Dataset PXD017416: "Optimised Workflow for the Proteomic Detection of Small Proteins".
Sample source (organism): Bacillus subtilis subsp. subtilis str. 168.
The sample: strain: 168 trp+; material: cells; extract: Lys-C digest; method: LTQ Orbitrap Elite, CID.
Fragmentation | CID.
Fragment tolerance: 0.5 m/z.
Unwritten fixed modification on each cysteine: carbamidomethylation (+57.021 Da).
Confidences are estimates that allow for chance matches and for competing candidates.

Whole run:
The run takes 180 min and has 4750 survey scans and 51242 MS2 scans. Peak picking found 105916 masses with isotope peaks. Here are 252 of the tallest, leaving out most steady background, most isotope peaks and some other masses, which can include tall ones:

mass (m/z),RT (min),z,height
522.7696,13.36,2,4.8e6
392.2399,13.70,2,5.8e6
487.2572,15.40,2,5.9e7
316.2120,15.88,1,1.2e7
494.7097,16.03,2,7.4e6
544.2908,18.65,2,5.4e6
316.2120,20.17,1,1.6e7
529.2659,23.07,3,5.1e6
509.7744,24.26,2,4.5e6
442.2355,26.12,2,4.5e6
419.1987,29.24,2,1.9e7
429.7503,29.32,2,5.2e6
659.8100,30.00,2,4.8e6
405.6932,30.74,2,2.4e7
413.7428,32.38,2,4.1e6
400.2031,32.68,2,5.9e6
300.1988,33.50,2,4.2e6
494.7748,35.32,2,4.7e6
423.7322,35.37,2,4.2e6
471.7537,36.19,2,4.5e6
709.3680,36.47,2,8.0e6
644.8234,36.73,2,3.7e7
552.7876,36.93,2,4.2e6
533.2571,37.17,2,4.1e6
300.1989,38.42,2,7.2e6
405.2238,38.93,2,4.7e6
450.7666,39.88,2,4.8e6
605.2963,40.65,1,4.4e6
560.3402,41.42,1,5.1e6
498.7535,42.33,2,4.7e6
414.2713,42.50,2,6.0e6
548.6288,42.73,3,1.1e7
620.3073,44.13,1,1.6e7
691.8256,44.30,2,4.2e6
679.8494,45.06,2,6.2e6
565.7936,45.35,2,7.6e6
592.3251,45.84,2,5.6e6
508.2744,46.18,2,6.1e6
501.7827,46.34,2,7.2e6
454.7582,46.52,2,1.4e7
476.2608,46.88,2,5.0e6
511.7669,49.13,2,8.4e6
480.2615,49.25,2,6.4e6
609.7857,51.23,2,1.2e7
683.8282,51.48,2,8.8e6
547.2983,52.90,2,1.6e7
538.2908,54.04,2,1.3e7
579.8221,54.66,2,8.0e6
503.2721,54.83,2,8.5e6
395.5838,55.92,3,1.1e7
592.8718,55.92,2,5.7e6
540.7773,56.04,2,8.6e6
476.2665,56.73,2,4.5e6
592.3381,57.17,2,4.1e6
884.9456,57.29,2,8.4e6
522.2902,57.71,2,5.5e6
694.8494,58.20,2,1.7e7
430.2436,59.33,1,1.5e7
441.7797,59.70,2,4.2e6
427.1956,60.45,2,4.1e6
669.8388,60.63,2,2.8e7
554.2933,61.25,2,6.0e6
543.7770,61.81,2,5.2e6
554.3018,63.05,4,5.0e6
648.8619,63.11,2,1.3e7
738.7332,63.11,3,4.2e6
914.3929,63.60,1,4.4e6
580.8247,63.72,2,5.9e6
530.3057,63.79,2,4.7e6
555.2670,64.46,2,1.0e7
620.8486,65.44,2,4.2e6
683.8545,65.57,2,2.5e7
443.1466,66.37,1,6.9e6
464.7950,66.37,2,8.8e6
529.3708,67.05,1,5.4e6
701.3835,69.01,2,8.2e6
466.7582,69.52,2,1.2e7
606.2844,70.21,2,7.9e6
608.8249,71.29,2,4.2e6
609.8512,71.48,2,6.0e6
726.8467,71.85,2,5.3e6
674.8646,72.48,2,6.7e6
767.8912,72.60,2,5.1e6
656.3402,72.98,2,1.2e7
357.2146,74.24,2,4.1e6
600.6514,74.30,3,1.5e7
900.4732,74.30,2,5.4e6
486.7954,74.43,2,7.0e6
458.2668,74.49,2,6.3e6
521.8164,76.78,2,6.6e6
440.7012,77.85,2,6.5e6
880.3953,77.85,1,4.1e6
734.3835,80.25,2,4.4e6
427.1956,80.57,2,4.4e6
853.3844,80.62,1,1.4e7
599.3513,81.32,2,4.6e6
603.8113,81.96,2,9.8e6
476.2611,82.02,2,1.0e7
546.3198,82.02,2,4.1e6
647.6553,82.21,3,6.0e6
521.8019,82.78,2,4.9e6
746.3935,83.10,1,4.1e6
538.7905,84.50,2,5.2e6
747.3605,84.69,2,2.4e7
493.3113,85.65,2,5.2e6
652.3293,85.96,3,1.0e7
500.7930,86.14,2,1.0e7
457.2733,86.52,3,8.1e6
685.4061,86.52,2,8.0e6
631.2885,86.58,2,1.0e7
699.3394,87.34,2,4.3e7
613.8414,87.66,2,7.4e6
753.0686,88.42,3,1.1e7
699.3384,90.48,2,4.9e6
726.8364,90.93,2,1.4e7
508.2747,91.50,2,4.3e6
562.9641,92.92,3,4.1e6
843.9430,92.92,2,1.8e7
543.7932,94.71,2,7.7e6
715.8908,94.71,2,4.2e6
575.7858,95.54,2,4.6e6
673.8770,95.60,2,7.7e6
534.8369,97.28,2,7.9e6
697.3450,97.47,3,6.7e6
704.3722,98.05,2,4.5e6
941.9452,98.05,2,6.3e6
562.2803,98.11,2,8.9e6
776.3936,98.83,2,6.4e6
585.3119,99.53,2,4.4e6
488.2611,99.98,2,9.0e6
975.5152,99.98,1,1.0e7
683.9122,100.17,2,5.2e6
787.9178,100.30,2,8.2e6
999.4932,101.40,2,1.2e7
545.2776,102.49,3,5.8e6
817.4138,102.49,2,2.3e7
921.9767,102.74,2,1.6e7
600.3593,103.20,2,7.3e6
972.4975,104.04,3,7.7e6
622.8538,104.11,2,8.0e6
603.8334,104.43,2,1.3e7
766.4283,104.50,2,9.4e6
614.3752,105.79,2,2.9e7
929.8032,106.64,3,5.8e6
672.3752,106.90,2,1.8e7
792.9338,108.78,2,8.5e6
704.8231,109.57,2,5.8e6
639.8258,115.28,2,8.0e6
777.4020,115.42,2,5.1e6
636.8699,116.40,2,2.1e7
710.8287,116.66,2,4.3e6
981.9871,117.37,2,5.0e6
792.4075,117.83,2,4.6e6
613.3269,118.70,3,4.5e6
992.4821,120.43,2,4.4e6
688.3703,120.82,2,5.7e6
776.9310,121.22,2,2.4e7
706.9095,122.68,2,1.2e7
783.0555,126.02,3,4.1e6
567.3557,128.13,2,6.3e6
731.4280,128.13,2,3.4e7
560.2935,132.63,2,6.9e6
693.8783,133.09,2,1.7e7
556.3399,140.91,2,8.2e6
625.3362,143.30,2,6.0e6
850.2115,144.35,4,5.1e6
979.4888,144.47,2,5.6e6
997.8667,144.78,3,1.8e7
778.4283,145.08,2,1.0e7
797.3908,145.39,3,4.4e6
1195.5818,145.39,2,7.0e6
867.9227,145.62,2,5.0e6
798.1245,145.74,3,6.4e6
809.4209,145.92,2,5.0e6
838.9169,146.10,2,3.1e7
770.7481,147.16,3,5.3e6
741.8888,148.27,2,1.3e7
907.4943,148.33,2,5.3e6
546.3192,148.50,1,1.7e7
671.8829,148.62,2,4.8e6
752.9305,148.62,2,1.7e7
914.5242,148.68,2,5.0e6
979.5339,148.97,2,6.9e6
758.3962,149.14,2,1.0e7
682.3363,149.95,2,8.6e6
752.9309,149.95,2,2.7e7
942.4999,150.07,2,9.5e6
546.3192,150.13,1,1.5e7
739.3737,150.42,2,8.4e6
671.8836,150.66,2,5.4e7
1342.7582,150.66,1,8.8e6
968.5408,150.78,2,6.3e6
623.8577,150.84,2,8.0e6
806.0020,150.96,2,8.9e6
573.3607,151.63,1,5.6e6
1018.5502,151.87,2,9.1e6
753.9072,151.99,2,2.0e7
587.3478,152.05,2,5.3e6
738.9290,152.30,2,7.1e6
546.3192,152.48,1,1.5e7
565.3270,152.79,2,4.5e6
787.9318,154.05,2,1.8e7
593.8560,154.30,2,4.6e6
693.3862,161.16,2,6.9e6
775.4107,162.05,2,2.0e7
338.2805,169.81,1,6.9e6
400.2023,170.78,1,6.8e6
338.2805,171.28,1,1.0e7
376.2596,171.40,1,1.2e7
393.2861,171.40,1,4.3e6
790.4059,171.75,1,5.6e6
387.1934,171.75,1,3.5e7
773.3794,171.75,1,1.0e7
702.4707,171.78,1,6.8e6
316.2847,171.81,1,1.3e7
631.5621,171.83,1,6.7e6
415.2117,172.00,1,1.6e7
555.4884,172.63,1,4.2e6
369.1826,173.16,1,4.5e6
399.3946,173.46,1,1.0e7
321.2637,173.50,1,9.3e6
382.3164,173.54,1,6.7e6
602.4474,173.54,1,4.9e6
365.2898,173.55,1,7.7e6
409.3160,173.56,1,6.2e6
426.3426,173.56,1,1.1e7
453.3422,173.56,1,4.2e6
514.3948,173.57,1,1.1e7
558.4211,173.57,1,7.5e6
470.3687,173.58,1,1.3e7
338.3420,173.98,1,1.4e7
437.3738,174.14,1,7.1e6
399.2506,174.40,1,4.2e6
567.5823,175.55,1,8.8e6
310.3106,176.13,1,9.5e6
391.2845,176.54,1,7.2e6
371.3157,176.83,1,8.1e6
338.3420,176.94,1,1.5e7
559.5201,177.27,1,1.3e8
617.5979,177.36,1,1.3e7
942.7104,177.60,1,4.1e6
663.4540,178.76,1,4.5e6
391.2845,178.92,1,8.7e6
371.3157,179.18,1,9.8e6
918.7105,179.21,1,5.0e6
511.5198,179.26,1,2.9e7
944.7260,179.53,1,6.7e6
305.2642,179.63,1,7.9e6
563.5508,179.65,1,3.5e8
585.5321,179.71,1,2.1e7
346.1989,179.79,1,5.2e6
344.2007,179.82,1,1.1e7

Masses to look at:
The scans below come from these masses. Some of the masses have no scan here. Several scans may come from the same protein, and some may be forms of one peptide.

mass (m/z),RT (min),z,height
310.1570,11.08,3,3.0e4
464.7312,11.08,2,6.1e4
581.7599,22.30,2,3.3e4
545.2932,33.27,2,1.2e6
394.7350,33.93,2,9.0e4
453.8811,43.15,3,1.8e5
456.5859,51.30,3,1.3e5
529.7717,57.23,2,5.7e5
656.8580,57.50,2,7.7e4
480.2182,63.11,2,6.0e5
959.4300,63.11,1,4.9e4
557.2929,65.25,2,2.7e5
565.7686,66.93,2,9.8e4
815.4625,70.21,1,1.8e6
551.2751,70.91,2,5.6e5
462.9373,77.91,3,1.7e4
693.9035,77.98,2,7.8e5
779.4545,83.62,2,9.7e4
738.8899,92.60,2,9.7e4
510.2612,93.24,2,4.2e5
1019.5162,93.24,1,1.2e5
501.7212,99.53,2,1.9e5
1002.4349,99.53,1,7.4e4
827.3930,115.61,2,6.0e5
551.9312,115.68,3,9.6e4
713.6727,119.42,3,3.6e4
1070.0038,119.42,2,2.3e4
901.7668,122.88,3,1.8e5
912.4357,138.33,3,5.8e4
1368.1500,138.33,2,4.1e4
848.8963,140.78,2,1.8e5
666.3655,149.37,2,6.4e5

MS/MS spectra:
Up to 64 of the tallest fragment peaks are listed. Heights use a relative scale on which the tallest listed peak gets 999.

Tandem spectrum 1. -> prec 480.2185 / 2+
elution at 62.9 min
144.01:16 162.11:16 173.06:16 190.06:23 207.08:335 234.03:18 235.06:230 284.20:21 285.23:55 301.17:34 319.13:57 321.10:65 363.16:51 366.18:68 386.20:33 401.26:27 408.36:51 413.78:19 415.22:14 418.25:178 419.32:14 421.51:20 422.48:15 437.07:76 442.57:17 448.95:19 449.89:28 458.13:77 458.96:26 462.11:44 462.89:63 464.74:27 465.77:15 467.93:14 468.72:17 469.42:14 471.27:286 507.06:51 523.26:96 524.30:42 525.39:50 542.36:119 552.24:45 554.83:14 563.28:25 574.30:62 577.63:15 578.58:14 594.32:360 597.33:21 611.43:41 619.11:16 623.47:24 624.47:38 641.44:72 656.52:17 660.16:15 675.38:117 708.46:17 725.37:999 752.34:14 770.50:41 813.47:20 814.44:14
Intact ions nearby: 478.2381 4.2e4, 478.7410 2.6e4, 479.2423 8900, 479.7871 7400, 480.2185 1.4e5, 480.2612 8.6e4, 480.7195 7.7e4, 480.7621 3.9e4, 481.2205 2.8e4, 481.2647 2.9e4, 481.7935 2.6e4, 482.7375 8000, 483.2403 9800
Fragment ions:
408.36 y3
523.26 y4
594.32 y5
725.37 y6
363.16 y6^2
235.06 b2
366.18 b3
552.24 b5
813.47 b7
207.08 a2
471.27 prec-H2O^2
ID: SFMADFNK
How sure: very strong, 99%
Could also be: none close

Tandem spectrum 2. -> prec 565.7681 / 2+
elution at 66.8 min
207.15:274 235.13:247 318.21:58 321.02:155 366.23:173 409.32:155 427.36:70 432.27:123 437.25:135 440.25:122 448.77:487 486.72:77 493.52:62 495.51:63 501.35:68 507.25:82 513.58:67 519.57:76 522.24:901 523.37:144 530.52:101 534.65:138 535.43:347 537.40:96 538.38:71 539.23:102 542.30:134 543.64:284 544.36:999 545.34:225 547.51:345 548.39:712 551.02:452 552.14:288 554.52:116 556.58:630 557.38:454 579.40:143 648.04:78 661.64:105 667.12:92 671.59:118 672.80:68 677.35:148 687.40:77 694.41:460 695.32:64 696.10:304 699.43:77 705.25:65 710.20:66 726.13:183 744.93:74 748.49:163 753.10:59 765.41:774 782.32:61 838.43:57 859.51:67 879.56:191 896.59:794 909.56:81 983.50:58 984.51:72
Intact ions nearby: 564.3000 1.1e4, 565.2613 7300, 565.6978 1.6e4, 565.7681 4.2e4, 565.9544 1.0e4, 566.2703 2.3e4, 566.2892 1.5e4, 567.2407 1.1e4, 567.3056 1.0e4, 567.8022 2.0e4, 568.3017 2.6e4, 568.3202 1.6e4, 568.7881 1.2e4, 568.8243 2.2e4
Compared with scan 1, the neutral mass is about 171.10 Da heavier. Recurring here: scan 1's b2 and b3. Shifted by that mass: scan 1's b7 to 984.51 (b8 here), y3 to 579.40 (y4 here), y4 to 694.41 (y5 here), y5 to 765.41 (y6 here), y6 to 896.59 (y7 here).
Fragment ions:
318.21 y2
432.27 y3
579.40 y4
694.41 y5
765.41 y6
896.59 y7
448.77 y7^2
522.24 y8^2
235.13 b2
366.23 b3
437.25 b4
699.43 b6
984.51 b8
677.35 y5-NH3
207.15 a2
556.58 prec-H2O^2
695.32 y5 isotope
ID: SFMADFNK(+43.01)K
How sure: strong, 85%
Could also be: SFMADFNKK(+43.01) (very weak, 5%)
Localization is not certain.

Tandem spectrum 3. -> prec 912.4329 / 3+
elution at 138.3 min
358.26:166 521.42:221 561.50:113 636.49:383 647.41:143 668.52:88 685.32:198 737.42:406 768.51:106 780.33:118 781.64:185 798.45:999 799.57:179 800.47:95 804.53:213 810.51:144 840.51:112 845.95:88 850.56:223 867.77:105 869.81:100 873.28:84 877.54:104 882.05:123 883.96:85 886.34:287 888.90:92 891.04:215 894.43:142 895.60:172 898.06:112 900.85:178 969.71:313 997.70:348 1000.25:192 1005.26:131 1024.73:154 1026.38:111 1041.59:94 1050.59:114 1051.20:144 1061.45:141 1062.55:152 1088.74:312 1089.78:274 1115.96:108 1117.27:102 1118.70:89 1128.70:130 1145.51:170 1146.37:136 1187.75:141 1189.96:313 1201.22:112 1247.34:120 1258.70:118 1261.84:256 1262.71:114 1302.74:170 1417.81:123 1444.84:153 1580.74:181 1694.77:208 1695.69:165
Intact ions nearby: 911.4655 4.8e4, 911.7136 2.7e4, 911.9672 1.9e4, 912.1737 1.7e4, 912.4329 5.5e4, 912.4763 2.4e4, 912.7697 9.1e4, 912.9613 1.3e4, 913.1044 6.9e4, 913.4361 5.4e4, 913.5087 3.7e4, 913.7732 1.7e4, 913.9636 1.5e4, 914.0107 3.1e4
Fragment ions:
358.26 y3
521.42 y4
636.49 y5
737.42 y6
850.56 y7
997.70 y8
1128.70 y9
969.71 y16^2
1026.38 y17^2
685.32 b6
798.45 b7
895.60 b8
1024.73 b9
1187.75 b10
1258.70 b11
1444.84 b13
804.53 b14^2
1000.25 b17^2
1050.59 b18^2
1189.96 b20^2
668.52 b6-NH3
877.54 b8-H2O
1041.59 b18-H2O^2
799.57 b7 isotope
ID: QLSQEVIPEYAADYMFITDYNPK
How sure: very strong, 99%
Could also be: none close

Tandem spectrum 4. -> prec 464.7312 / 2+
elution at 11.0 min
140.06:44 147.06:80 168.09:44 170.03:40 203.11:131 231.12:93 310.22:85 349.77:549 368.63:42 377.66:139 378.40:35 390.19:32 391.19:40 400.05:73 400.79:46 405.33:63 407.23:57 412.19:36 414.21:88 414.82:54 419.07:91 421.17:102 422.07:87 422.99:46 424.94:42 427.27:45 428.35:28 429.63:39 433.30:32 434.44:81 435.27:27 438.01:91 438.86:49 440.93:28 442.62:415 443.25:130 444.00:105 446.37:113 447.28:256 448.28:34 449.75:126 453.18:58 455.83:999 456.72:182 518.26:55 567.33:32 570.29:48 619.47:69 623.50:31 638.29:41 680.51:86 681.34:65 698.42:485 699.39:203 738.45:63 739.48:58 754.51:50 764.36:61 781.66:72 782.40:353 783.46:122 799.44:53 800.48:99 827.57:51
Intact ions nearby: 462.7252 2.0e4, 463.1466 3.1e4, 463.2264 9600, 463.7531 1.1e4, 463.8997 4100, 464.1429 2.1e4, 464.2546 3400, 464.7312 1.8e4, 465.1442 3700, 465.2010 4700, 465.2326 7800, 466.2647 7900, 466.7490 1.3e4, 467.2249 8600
Fragment ions:
147.06 y1
310.22 y2
567.33 y4
698.42 y5
349.77 y5^2
827.57 y6
414.21 y6^2
231.12 b2
518.26 b4
619.47 b5
782.40 b6
764.36 b6-H2O
203.11 a2
455.83 prec-H2O^2
699.39 y5 isotope
783.46 b6 isotope
ID: TEMRTYK
How sure: strong, 85%
Could also be: none close

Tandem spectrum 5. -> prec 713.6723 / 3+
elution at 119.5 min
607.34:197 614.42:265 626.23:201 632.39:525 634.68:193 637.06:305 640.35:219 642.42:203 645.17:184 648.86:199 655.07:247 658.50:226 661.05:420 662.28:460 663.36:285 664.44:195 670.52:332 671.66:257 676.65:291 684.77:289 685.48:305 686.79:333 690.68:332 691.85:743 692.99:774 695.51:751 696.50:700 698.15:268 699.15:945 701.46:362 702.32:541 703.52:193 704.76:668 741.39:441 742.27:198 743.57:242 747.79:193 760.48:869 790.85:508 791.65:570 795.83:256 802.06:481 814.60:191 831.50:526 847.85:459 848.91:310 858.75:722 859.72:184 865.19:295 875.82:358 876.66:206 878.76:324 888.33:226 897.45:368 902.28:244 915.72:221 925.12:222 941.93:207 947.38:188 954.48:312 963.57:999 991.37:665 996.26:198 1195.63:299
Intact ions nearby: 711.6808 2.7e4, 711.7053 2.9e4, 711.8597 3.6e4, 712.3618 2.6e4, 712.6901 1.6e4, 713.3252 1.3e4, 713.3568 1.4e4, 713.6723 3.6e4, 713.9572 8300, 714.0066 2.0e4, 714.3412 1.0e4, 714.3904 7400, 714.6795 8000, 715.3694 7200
Fragment ions:
632.39 y5
760.48 y7
831.50 y8
698.15 y13^2
741.39 y14^2
790.85 y15^2
963.57 y18^2
658.50 b6
1195.63 b11
655.07 b12^2
690.68 b13^2
897.45 b17^2
614.42 y5-H2O
640.35 b6-H2O
ID: NVEDTVSMFGDIAGAK(+43.01)DQAK
How sure: strong, 90%
Could also be: none close

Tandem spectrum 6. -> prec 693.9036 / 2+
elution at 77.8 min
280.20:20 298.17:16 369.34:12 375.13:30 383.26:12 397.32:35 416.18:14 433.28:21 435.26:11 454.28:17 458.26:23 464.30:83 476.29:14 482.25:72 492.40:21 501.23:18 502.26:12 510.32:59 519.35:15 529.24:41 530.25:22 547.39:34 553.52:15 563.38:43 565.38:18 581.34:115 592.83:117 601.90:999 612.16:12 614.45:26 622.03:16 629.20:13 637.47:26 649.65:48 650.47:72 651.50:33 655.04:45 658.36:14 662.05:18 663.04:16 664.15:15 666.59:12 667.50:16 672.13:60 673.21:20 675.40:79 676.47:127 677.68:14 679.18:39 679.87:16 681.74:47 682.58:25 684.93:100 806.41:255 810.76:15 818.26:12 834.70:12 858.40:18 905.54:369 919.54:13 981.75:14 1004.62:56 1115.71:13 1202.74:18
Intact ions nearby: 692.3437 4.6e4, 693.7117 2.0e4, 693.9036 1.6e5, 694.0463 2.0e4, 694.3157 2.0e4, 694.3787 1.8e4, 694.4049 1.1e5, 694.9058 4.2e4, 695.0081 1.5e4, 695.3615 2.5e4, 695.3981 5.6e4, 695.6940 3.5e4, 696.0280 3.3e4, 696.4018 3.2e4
Fragment ions:
433.28 y4
806.41 y7
905.54 y8
1004.62 y9
601.90 y11^2
637.47 y12^2
482.25 b5
581.34 b6
675.40 y6-H2O
592.83 y11-H2O^2
464.30 b5-H2O
563.38 b6-H2O
676.47 b7-H2O
684.93 prec-H2O^2
ID: IAPTVVIPYNTAK
How sure: very strong, 99%
Could also be: none close

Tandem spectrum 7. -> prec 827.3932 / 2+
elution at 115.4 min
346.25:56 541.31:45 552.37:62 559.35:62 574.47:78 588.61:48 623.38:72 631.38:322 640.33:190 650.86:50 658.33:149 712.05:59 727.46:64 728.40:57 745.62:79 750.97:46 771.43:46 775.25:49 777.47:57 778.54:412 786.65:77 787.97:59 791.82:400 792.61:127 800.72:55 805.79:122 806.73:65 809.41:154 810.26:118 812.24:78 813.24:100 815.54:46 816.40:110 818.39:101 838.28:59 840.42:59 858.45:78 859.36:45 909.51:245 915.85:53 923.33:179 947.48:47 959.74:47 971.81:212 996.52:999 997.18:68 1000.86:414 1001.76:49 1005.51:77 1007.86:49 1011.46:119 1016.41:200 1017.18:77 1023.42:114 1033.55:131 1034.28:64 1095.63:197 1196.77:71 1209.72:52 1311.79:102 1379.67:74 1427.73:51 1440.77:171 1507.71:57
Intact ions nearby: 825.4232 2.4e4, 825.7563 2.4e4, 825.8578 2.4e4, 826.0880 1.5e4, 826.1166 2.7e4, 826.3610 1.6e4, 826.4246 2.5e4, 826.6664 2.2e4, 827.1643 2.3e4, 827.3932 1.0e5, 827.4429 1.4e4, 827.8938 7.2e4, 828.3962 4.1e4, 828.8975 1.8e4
Fragment ions:
346.25 y4
574.47 y6
631.38 y7
778.54 y8
909.51 y9
996.52 y10
1095.63 y11
1196.77 y12
1311.79 y13
1440.77 y14
559.35 b5
658.33 b6
1023.42 b9
1379.67 b13
1507.71 b15
541.31 b5-H2O
640.33 b6-H2O
727.46 b7-H2O
858.45 b8-H2O
1005.51 b9-H2O
818.39 prec-H2O^2
ID: NVEDTVSMFGDIAGAK
How sure: very strong, 99%
Could also be: none close

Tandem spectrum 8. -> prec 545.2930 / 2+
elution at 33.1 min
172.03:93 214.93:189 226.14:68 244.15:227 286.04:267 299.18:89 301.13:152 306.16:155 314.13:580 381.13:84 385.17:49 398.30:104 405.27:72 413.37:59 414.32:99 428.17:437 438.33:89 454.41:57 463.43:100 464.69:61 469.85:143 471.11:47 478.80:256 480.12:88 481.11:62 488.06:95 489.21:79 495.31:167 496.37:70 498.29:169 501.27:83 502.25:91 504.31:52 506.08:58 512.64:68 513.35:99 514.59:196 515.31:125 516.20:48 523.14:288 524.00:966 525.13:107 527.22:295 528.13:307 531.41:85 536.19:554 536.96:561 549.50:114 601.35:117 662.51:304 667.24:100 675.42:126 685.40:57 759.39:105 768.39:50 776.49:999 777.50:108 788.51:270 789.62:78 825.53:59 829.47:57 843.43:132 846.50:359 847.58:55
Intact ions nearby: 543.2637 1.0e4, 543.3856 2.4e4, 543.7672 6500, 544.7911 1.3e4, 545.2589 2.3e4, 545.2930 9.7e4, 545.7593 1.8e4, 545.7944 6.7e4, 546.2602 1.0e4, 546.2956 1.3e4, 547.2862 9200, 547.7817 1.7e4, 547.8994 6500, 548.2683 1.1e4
Fragment ions:
244.15 y2
381.13 y3
549.50 y5
662.51 y6
776.49 y7
438.33 y8^2
495.31 y9^2
214.93 b2
314.13 b3
428.17 b4
846.50 b8
226.14 y2-H2O
759.39 y7-NH3
523.14 b5-H2O
829.47 b8-NH3
286.04 a3
536.19 prec-H2O^2
777.50 y7 isotope
847.58 b8 isotope
ID: (+43.01)-GNVNIPAHPK
How sure: strong, 85%
Could also be: none close

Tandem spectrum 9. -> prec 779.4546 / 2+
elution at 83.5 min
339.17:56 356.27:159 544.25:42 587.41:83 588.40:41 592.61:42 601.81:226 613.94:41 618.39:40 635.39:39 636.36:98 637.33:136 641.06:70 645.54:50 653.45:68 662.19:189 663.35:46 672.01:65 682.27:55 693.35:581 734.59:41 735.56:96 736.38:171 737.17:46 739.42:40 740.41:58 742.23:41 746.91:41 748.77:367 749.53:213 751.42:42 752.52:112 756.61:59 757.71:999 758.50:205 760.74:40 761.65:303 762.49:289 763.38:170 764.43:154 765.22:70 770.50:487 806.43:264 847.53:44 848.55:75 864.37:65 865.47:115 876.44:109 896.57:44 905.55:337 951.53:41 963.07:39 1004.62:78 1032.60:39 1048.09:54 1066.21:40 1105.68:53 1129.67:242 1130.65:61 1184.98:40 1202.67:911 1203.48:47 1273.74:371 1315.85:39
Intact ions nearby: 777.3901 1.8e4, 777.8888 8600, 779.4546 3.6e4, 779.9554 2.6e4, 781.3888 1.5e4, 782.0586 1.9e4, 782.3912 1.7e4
Compared with scan 6, this peptide measures about 171.10 Da heavier. Shared peaks include that scan's y7, y8, y9, y11^2 and y12^2. Shifted by that mass: that scan's b5 to 653.45 (b6 here), b6 to 752.52 (b7 here).
Fragment ions:
693.35 y6
806.43 y7
905.55 y8
1004.62 y9
1105.68 y10
1202.67 y11
601.81 y11^2
1273.74 y12
637.33 y12^2
356.27 b3
653.45 b6
752.52 b7
865.47 b8
339.17 b3-NH3
635.39 b6-H2O
636.36 b6-NH3
734.59 b7-H2O
847.53 b8-H2O
848.55 b8-NH3
770.50 prec-H2O^2
1203.48 y11 isotope
ID: K(+43.01)IAPTVVIPYNTAK
How sure: weak, 55%
Could also be: (+43.01)-KIAPTVVIPYNTAK (very weak, 30%)
Localization is not certain.

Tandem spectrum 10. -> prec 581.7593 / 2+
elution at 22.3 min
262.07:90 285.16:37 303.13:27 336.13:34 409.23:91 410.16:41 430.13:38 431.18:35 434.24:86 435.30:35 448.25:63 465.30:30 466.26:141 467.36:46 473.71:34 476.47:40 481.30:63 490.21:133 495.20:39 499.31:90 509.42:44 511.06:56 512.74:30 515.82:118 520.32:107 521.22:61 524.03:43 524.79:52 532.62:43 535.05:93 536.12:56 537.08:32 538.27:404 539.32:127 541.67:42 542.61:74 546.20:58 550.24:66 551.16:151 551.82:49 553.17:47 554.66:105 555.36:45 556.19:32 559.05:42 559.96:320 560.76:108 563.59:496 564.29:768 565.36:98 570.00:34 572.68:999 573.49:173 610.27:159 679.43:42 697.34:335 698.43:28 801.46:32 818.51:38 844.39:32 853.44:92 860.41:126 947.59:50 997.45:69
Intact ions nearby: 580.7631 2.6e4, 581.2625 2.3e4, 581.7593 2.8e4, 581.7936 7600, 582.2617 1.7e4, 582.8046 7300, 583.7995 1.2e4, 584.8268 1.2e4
Fragment ions:
697.34 y7
860.41 y8
947.59 y9
524.79 y10^2
303.13 b4
853.44 b9
997.45 b11
499.31 b11^2
515.82 y10-H2O^2
285.16 b4-H2O
466.26 b5 or y4
610.27 y6 or b7
572.68 prec-H2O^2
698.43 y7 isotope
ID: GGTSYSGSRGSF
How sure: very strong, 99%
Could also be: none close

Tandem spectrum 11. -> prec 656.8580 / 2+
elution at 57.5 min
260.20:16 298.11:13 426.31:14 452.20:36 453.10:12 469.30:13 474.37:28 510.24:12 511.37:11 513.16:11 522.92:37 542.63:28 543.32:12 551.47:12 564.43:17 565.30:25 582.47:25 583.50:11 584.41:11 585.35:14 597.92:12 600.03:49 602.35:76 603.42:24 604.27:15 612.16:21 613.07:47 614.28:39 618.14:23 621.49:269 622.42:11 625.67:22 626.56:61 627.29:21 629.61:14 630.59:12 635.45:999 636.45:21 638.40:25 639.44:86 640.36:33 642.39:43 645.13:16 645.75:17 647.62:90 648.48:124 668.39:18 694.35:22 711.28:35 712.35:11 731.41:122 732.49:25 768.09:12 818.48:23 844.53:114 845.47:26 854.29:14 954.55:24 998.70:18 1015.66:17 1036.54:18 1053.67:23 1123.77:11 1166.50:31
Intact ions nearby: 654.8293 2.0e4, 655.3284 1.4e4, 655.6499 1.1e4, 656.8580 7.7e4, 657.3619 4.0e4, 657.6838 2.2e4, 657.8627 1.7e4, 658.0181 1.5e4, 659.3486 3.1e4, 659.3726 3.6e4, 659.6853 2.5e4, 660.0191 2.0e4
Fragment ions:
474.37 y4
602.35 y5
731.41 y6
844.53 y7
621.49 y10^2
582.47 b5
711.28 b6
954.55 b8
1053.67 b9
1166.50 b10
452.20 b4-NH3
565.30 b5-NH3
694.35 b6-NH3
647.62 prec-H2O^2
453.10 b4-NH3 isotope
583.50 b5 isotope
603.42 y5 isotope
712.35 b6 isotope
732.49 y6 isotope
845.47 y7 isotope
ID: APEK(+43.01)IEQDVIK
How sure: moderate, 70%
Could also be: (+43.01)-APEKIEQDVIK (very weak, 15%)
Localization is not certain.

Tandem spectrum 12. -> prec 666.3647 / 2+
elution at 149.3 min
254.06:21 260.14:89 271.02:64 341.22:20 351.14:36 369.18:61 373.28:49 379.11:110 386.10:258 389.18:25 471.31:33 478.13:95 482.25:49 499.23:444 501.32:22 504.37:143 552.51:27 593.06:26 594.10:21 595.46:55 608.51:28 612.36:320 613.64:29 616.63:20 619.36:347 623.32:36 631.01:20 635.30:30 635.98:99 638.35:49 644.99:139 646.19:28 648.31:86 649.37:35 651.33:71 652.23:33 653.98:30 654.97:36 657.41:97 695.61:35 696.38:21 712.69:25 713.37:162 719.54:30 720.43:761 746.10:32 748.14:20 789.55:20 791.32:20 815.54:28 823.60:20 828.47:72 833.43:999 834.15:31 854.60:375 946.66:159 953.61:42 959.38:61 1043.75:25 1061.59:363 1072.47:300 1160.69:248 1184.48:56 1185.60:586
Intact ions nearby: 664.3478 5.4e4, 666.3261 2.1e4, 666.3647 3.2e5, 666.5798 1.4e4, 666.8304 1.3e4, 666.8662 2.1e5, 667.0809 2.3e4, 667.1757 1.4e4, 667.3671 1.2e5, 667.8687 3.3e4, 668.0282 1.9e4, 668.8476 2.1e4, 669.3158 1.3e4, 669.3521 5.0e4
Fragment ions:
260.14 y2
373.28 y3
504.37 y4
619.36 y5
720.43 y6
833.43 y7
946.66 y8
1061.59 y9
1160.69 y10
271.02 b2
386.10 b3
499.23 b4
612.36 b5
713.37 b6
828.47 b7
959.38 b8
1072.47 b9
1185.60 b10
815.54 y7-H2O
254.06 b2-NH3
369.18 b3-NH3
482.25 b4-NH3
471.31 a4
657.41 prec-H2O^2
ID: (+43.01)-QVDIITDMLIK
How sure: strong, 90%
Could also be: none close

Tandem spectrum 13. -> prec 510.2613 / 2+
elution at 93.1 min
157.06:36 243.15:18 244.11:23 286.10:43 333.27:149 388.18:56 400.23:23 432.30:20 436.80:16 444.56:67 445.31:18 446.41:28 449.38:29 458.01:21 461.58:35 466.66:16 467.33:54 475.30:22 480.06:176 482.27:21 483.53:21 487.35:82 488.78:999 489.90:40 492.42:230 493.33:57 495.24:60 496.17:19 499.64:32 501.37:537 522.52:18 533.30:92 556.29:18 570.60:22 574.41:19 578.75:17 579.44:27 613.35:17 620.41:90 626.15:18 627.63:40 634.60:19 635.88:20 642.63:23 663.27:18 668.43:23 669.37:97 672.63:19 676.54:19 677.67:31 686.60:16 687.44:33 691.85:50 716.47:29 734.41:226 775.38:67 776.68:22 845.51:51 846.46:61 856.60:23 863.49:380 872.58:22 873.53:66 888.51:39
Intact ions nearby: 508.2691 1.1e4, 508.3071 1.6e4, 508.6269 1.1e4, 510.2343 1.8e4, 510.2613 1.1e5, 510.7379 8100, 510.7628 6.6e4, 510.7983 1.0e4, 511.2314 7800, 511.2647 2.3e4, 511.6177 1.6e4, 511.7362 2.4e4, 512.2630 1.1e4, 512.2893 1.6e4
Fragment ions:
333.27 y2
446.41 y3
533.30 y4
620.41 y5
734.41 y6
863.49 y7
157.06 b1
286.10 b2
400.23 b3
487.35 b4
687.44 b6
873.53 b7
716.47 y6-H2O
846.46 y7-NH3
669.37 b6-H2O
501.37 prec-H2O^2
ID: (+43.01)-LENSSIWK
How sure: strong, 85%
Could also be: none close

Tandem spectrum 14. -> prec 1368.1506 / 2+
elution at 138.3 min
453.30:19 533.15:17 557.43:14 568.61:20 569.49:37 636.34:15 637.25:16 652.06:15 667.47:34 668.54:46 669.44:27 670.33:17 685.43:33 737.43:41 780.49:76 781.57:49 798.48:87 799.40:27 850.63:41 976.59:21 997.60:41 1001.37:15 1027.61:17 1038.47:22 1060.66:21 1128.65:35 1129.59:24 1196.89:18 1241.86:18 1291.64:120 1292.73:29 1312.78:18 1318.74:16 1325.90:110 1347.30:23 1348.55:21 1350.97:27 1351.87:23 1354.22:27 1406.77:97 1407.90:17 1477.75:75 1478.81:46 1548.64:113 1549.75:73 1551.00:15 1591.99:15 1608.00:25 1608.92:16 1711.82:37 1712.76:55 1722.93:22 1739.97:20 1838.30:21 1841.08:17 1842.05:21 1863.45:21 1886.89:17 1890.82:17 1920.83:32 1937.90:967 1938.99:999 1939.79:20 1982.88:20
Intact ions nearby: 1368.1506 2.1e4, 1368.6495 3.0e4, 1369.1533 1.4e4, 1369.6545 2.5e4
Same neutral mass as scan 3, at another charge and at about the same time. Shared peaks include scan 3's b6, b7, y5, y6, y7, y8 and y9.
Fragment ions:
636.34 y5
737.43 y6
850.63 y7
997.60 y8
1128.65 y9
1291.64 y10
1406.77 y11
1477.75 y12
1548.64 y13
1711.82 y14
1937.90 y16
685.43 b6
798.48 b7
1608.00 b14
1920.83 y16-NH3
667.47 b6-H2O
668.54 b6-NH3
780.49 b7-H2O
799.40 b7 isotope
1129.59 y9 isotope
1292.73 y10 isotope
1407.90 y11 isotope
1478.81 y12 isotope
1549.75 y13 isotope
1608.92 b14 isotope
1938.99 y16 isotope
ID: QLSQEVIPEYAADYMFITDYNPK
How sure: very strong, 99%
Could also be: none close

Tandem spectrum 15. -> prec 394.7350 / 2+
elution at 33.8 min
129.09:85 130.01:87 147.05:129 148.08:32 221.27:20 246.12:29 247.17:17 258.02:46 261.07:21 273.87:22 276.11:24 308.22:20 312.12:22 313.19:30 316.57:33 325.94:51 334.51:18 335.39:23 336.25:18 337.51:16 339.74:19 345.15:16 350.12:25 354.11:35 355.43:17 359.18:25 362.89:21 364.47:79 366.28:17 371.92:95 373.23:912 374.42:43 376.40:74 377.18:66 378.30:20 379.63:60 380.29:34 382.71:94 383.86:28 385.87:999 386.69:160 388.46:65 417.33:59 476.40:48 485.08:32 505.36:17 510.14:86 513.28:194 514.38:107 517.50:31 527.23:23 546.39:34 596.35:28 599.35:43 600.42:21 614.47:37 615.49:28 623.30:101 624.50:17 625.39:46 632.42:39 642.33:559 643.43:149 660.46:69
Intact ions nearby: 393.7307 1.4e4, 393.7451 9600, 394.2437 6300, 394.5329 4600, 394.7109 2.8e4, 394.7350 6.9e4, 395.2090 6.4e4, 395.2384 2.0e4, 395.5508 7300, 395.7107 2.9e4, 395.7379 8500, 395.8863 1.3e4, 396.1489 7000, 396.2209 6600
Fragment ions:
147.05 y1
417.33 y4
546.39 y5
371.92 b3
642.33 b6
129.09 y1-H2O
130.01 y1-NH3
599.35 y6-H2O
354.11 b3-H2O
625.39 b6-NH3
385.87 prec-H2O^2
643.43 b6 isotope
ID: (+43.01)-KAEAAKK
How sure: very weak, 25%
Could also be: K(+43.01)AEAAKK (very weak, 20%)
Localization is not certain.

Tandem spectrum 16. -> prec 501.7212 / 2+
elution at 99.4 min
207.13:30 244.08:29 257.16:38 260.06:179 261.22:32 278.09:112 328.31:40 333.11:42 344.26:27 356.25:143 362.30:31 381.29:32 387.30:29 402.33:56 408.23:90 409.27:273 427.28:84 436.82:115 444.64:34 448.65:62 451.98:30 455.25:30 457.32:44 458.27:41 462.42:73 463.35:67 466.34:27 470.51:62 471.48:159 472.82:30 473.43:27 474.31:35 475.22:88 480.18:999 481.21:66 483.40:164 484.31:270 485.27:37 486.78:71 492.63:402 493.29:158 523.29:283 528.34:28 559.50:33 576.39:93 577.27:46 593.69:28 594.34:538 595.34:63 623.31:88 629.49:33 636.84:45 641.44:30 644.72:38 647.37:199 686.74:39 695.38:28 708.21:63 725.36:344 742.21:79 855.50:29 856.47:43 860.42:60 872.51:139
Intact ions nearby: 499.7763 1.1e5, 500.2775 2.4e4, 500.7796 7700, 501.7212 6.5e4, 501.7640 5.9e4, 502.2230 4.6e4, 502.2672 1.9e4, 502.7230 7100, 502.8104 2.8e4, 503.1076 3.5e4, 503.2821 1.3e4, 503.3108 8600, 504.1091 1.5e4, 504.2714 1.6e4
Against scan 1, the neutral mass is about 43.01 Da heavier. The peaks in common include scan 1's y3, y4, y5 and y6. Shifted by that mass: that scan's b2 to 278.09, b3 to 409.27, b7 to 856.47.
Fragment ions:
261.22 y2
408.23 y3
523.29 y4
594.34 y5
725.36 y6
872.51 y7
436.82 y7^2
278.09 b2
409.27 b3
480.18 b4
856.47 b7
576.39 y5-H2O
855.50 y7-NH3
260.06 b2-H2O
381.29 a3
492.63 prec-H2O^2
481.21 b4 isotope
ID: (+43.01)-SFMADFNK
How sure: strong, 90%
Could also be: none close

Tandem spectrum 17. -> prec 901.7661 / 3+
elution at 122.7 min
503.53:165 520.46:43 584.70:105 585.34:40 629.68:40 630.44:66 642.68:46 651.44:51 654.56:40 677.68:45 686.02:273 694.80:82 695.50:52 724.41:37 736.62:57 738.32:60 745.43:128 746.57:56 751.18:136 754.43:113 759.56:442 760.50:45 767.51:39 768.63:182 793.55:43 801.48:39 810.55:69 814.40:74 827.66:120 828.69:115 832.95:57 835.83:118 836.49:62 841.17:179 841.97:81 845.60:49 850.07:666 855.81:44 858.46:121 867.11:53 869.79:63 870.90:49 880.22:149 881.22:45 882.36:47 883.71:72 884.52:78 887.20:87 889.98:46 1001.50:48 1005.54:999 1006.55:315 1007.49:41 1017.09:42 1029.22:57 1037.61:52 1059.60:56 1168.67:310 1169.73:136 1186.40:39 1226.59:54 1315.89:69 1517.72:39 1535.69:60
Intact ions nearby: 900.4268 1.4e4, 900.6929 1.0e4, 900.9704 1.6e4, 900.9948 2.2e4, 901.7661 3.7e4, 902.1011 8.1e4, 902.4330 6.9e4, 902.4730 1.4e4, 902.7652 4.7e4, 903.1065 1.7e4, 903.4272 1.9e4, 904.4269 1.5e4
Fragment ions: no ion series assigned
ID: unassigned

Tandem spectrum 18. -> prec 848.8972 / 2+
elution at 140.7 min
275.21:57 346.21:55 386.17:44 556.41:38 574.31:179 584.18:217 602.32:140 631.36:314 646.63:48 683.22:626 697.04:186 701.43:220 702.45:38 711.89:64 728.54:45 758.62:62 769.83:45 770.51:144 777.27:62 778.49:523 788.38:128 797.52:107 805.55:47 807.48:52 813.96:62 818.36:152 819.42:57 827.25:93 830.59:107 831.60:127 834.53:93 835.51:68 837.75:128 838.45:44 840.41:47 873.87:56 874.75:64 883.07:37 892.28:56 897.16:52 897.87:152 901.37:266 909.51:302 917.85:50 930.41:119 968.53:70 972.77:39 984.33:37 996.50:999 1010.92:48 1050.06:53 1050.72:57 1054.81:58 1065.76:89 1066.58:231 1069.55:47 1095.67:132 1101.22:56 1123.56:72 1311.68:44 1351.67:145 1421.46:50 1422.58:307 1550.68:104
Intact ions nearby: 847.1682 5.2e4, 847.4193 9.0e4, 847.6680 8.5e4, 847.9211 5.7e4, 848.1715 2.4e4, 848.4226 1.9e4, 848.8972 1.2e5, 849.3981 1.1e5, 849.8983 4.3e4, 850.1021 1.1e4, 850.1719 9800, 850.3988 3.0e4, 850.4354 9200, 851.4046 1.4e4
Compared with scan 7, this peptide measures about 43.01 Da heavier. Shared peaks include that scan's y4, y7, y8, y9, y10, y11 and y13. Shifted by that mass: that scan's b5 to 602.32, b6 to 701.43, b9 to 1066.58, b13 to 1422.58, b15 to 1550.68.
Fragment ions:
275.21 y3
346.21 y4
631.36 y7
778.49 y8
909.51 y9
996.50 y10
1095.67 y11
1311.68 y13
386.17 b3
602.32 b5
701.43 b6
788.38 b7
1066.58 b9
1123.56 b10
1351.67 b12
1422.58 b13
1550.68 b15
556.41 y6-H2O
584.18 b5-H2O
683.22 b6-H2O
901.37 b8-H2O
574.31 y6 or a5
770.51 y15^2 or b7-H2O
702.45 b6 isotope
ID: (+43.01)-NVEDTVSMFGDIAGAK
How sure: strong, 90%
Could also be: none close

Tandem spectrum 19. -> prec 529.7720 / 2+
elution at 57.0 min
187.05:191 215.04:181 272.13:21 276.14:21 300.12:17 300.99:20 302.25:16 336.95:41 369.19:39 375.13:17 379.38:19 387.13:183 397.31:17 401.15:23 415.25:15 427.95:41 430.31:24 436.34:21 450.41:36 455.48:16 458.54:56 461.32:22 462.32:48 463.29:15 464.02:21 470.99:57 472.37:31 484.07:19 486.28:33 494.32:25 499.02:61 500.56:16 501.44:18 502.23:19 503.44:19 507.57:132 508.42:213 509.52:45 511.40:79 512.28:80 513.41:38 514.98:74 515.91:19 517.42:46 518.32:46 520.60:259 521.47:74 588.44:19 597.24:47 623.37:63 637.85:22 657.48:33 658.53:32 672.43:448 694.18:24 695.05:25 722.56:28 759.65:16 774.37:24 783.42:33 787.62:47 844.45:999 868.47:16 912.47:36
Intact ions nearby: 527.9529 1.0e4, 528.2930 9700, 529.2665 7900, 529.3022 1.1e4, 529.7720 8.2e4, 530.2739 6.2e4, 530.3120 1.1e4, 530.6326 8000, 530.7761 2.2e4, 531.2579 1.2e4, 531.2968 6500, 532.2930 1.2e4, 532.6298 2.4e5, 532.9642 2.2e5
Fragment ions:
276.14 y2
462.32 y4
672.43 y6
844.45 y8
472.37 y9^2
215.04 b2
272.13 b3
387.13 b4
597.24 b6
783.42 b8
912.47 b9
369.19 b4-H2O
187.05 a2
520.60 prec-H2O^2
463.29 y4 isotope
ID: DVGDPISVEK
How sure: very strong, 99%
Could also be: none close

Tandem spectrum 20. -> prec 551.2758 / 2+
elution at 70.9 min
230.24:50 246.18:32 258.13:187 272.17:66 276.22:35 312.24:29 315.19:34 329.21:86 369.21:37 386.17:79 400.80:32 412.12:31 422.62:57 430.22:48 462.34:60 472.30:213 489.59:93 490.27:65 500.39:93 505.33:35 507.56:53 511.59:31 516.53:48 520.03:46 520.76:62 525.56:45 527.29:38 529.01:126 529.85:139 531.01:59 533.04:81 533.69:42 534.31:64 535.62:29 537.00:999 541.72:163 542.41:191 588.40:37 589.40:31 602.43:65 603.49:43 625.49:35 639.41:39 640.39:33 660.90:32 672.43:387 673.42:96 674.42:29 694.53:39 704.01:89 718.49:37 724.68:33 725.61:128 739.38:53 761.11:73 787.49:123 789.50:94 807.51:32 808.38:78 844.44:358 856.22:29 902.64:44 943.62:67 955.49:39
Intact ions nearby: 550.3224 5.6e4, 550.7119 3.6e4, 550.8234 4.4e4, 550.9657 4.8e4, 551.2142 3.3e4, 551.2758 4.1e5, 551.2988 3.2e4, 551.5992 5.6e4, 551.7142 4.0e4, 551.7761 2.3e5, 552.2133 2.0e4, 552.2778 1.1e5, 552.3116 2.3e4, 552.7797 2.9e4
Against scan 19, this peptide measures about 43.01 Da heavier. Recurring here: scan 19's y2, y4, y6, y8 and y9^2. Moved by the same mass: scan 19's b2 to 258.13, b3 to 315.19, b4 to 430.22, b9 to 955.49.
Fragment ions:
276.22 y2
462.34 y4
672.43 y6
787.49 y7
844.44 y8
943.62 y9
472.30 y9^2
258.13 b2
315.19 b3
430.22 b4
527.29 b5
955.49 b9
412.12 b4-H2O
808.38 b8-H2O
230.24 a2
542.41 prec-H2O^2
673.42 y6 isotope
ID: (+43.01)-DVGDPISVEK
How sure: moderate, 75%
Could also be: none close

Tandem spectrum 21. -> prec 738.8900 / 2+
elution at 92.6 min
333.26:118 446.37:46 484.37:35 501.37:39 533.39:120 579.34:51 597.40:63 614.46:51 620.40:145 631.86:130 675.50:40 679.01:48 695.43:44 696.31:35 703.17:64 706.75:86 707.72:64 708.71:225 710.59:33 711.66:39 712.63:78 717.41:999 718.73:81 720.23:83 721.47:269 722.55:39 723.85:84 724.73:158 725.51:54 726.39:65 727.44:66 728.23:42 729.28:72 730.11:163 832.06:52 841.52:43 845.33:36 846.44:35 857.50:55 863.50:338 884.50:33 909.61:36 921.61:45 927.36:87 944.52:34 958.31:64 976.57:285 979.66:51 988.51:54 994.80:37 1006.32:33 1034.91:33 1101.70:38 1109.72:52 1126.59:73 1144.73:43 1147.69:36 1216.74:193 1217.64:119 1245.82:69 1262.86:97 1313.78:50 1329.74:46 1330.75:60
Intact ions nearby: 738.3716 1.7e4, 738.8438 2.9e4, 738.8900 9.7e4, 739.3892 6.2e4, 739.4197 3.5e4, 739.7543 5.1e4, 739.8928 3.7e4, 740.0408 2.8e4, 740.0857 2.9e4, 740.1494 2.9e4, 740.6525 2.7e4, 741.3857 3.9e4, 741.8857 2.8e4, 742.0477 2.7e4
Compared with scan 13, this peptide measures about 457.26 Da heavier. Recurring here: that scan's y2, y3, y4, y5 and y7. Moved by the same mass: that scan's b1 to 614.46 (b5 here), b3 to 857.50 (b7 here), b4 to 944.52 (b8 here), b6 to 1144.73 (b10 here), b7 to 1330.75 (b11 here).
Fragment ions:
333.26 y2
446.37 y3
533.39 y4
620.40 y5
863.50 y7
976.57 y8
1147.69 y9
1262.86 y10
631.86 y10^2
501.37 b4
614.46 b5
857.50 b7
944.52 b8
1144.73 b10
1330.75 b11
717.41 y6-NH3
484.37 b4-NH3
597.40 b5-NH3
726.39 b6-NH3
1126.59 b10-H2O
1313.78 b11-NH3
730.11 prec-H2O^2
ID: TLDK(+43.01)LENSSIWK
How sure: strong, 90%
Could also be: none close

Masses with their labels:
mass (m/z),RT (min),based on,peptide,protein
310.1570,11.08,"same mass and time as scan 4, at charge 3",TEMRTYK,yxeB
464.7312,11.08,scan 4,TEMRTYK,yxeB
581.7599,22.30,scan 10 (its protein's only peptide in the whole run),GGTSYSGSRGSF,ydjH (rests on one peptide)
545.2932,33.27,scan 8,(+43.01)-GNVNIPAHPK,yxeB
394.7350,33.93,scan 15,(+43.01)-KAEAAKK (only a guess),"yxeB, if the peptide is right"
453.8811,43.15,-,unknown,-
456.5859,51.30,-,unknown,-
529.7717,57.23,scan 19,DVGDPISVEK,yxeB
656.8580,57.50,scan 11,APEK(+43.01)IEQDVIK (site uncertain),yxeB
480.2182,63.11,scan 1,SFMADFNK,yxeB
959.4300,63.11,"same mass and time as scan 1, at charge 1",SFMADFNK,yxeB
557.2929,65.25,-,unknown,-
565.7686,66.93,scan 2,SFMADFNK(+43.01)K (site uncertain),yxeB
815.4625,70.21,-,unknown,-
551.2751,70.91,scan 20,(+43.01)-DVGDPISVEK (uncertain),"yxeB, if the peptide is right"
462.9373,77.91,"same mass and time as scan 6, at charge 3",IAPTVVIPYNTAK,yxeB
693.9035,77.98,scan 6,IAPTVVIPYNTAK,yxeB
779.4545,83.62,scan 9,K(+43.01)IAPTVVIPYNTAK (site uncertain),yxeB
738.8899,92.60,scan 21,TLDK(+43.01)LENSSIWK,yxeB
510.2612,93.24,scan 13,(+43.01)-LENSSIWK,yxeB
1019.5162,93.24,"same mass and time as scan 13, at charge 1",(+43.01)-LENSSIWK,yxeB
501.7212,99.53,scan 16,(+43.01)-SFMADFNK,yxeB
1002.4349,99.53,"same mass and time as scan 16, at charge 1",(+43.01)-SFMADFNK,yxeB
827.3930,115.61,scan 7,NVEDTVSMFGDIAGAK,yxeB
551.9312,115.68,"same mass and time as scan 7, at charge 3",NVEDTVSMFGDIAGAK,yxeB
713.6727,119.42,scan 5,NVEDTVSMFGDIAGAK(+43.01)DQAK,yxeB
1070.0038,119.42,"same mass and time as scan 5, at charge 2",NVEDTVSMFGDIAGAK(+43.01)DQAK,yxeB
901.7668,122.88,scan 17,unknown,-
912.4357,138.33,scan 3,QLSQEVIPEYAADYMFITDYNPK,yxeB
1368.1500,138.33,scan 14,QLSQEVIPEYAADYMFITDYNPK,yxeB
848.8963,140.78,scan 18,(+43.01)-NVEDTVSMFGDIAGAK,yxeB
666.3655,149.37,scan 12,(+43.01)-QVDIITDMLIK,yxeB

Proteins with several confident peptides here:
- Scans 1, 2, 3, 4, 5, 6, 7, 8, 9, 11, 12, 13, 14, 16, 18, 19 and 21: 14 peptides of Iron(3+)-hydroxamate-binding protein YxeB (yxeB, P54941). These scans cover residues 38-44, 48-57, 97-106, 128-170, 221-231, 237-259, 264-275 and 304-314 of its 321 residues. Scans 15 and 20 may belong here too.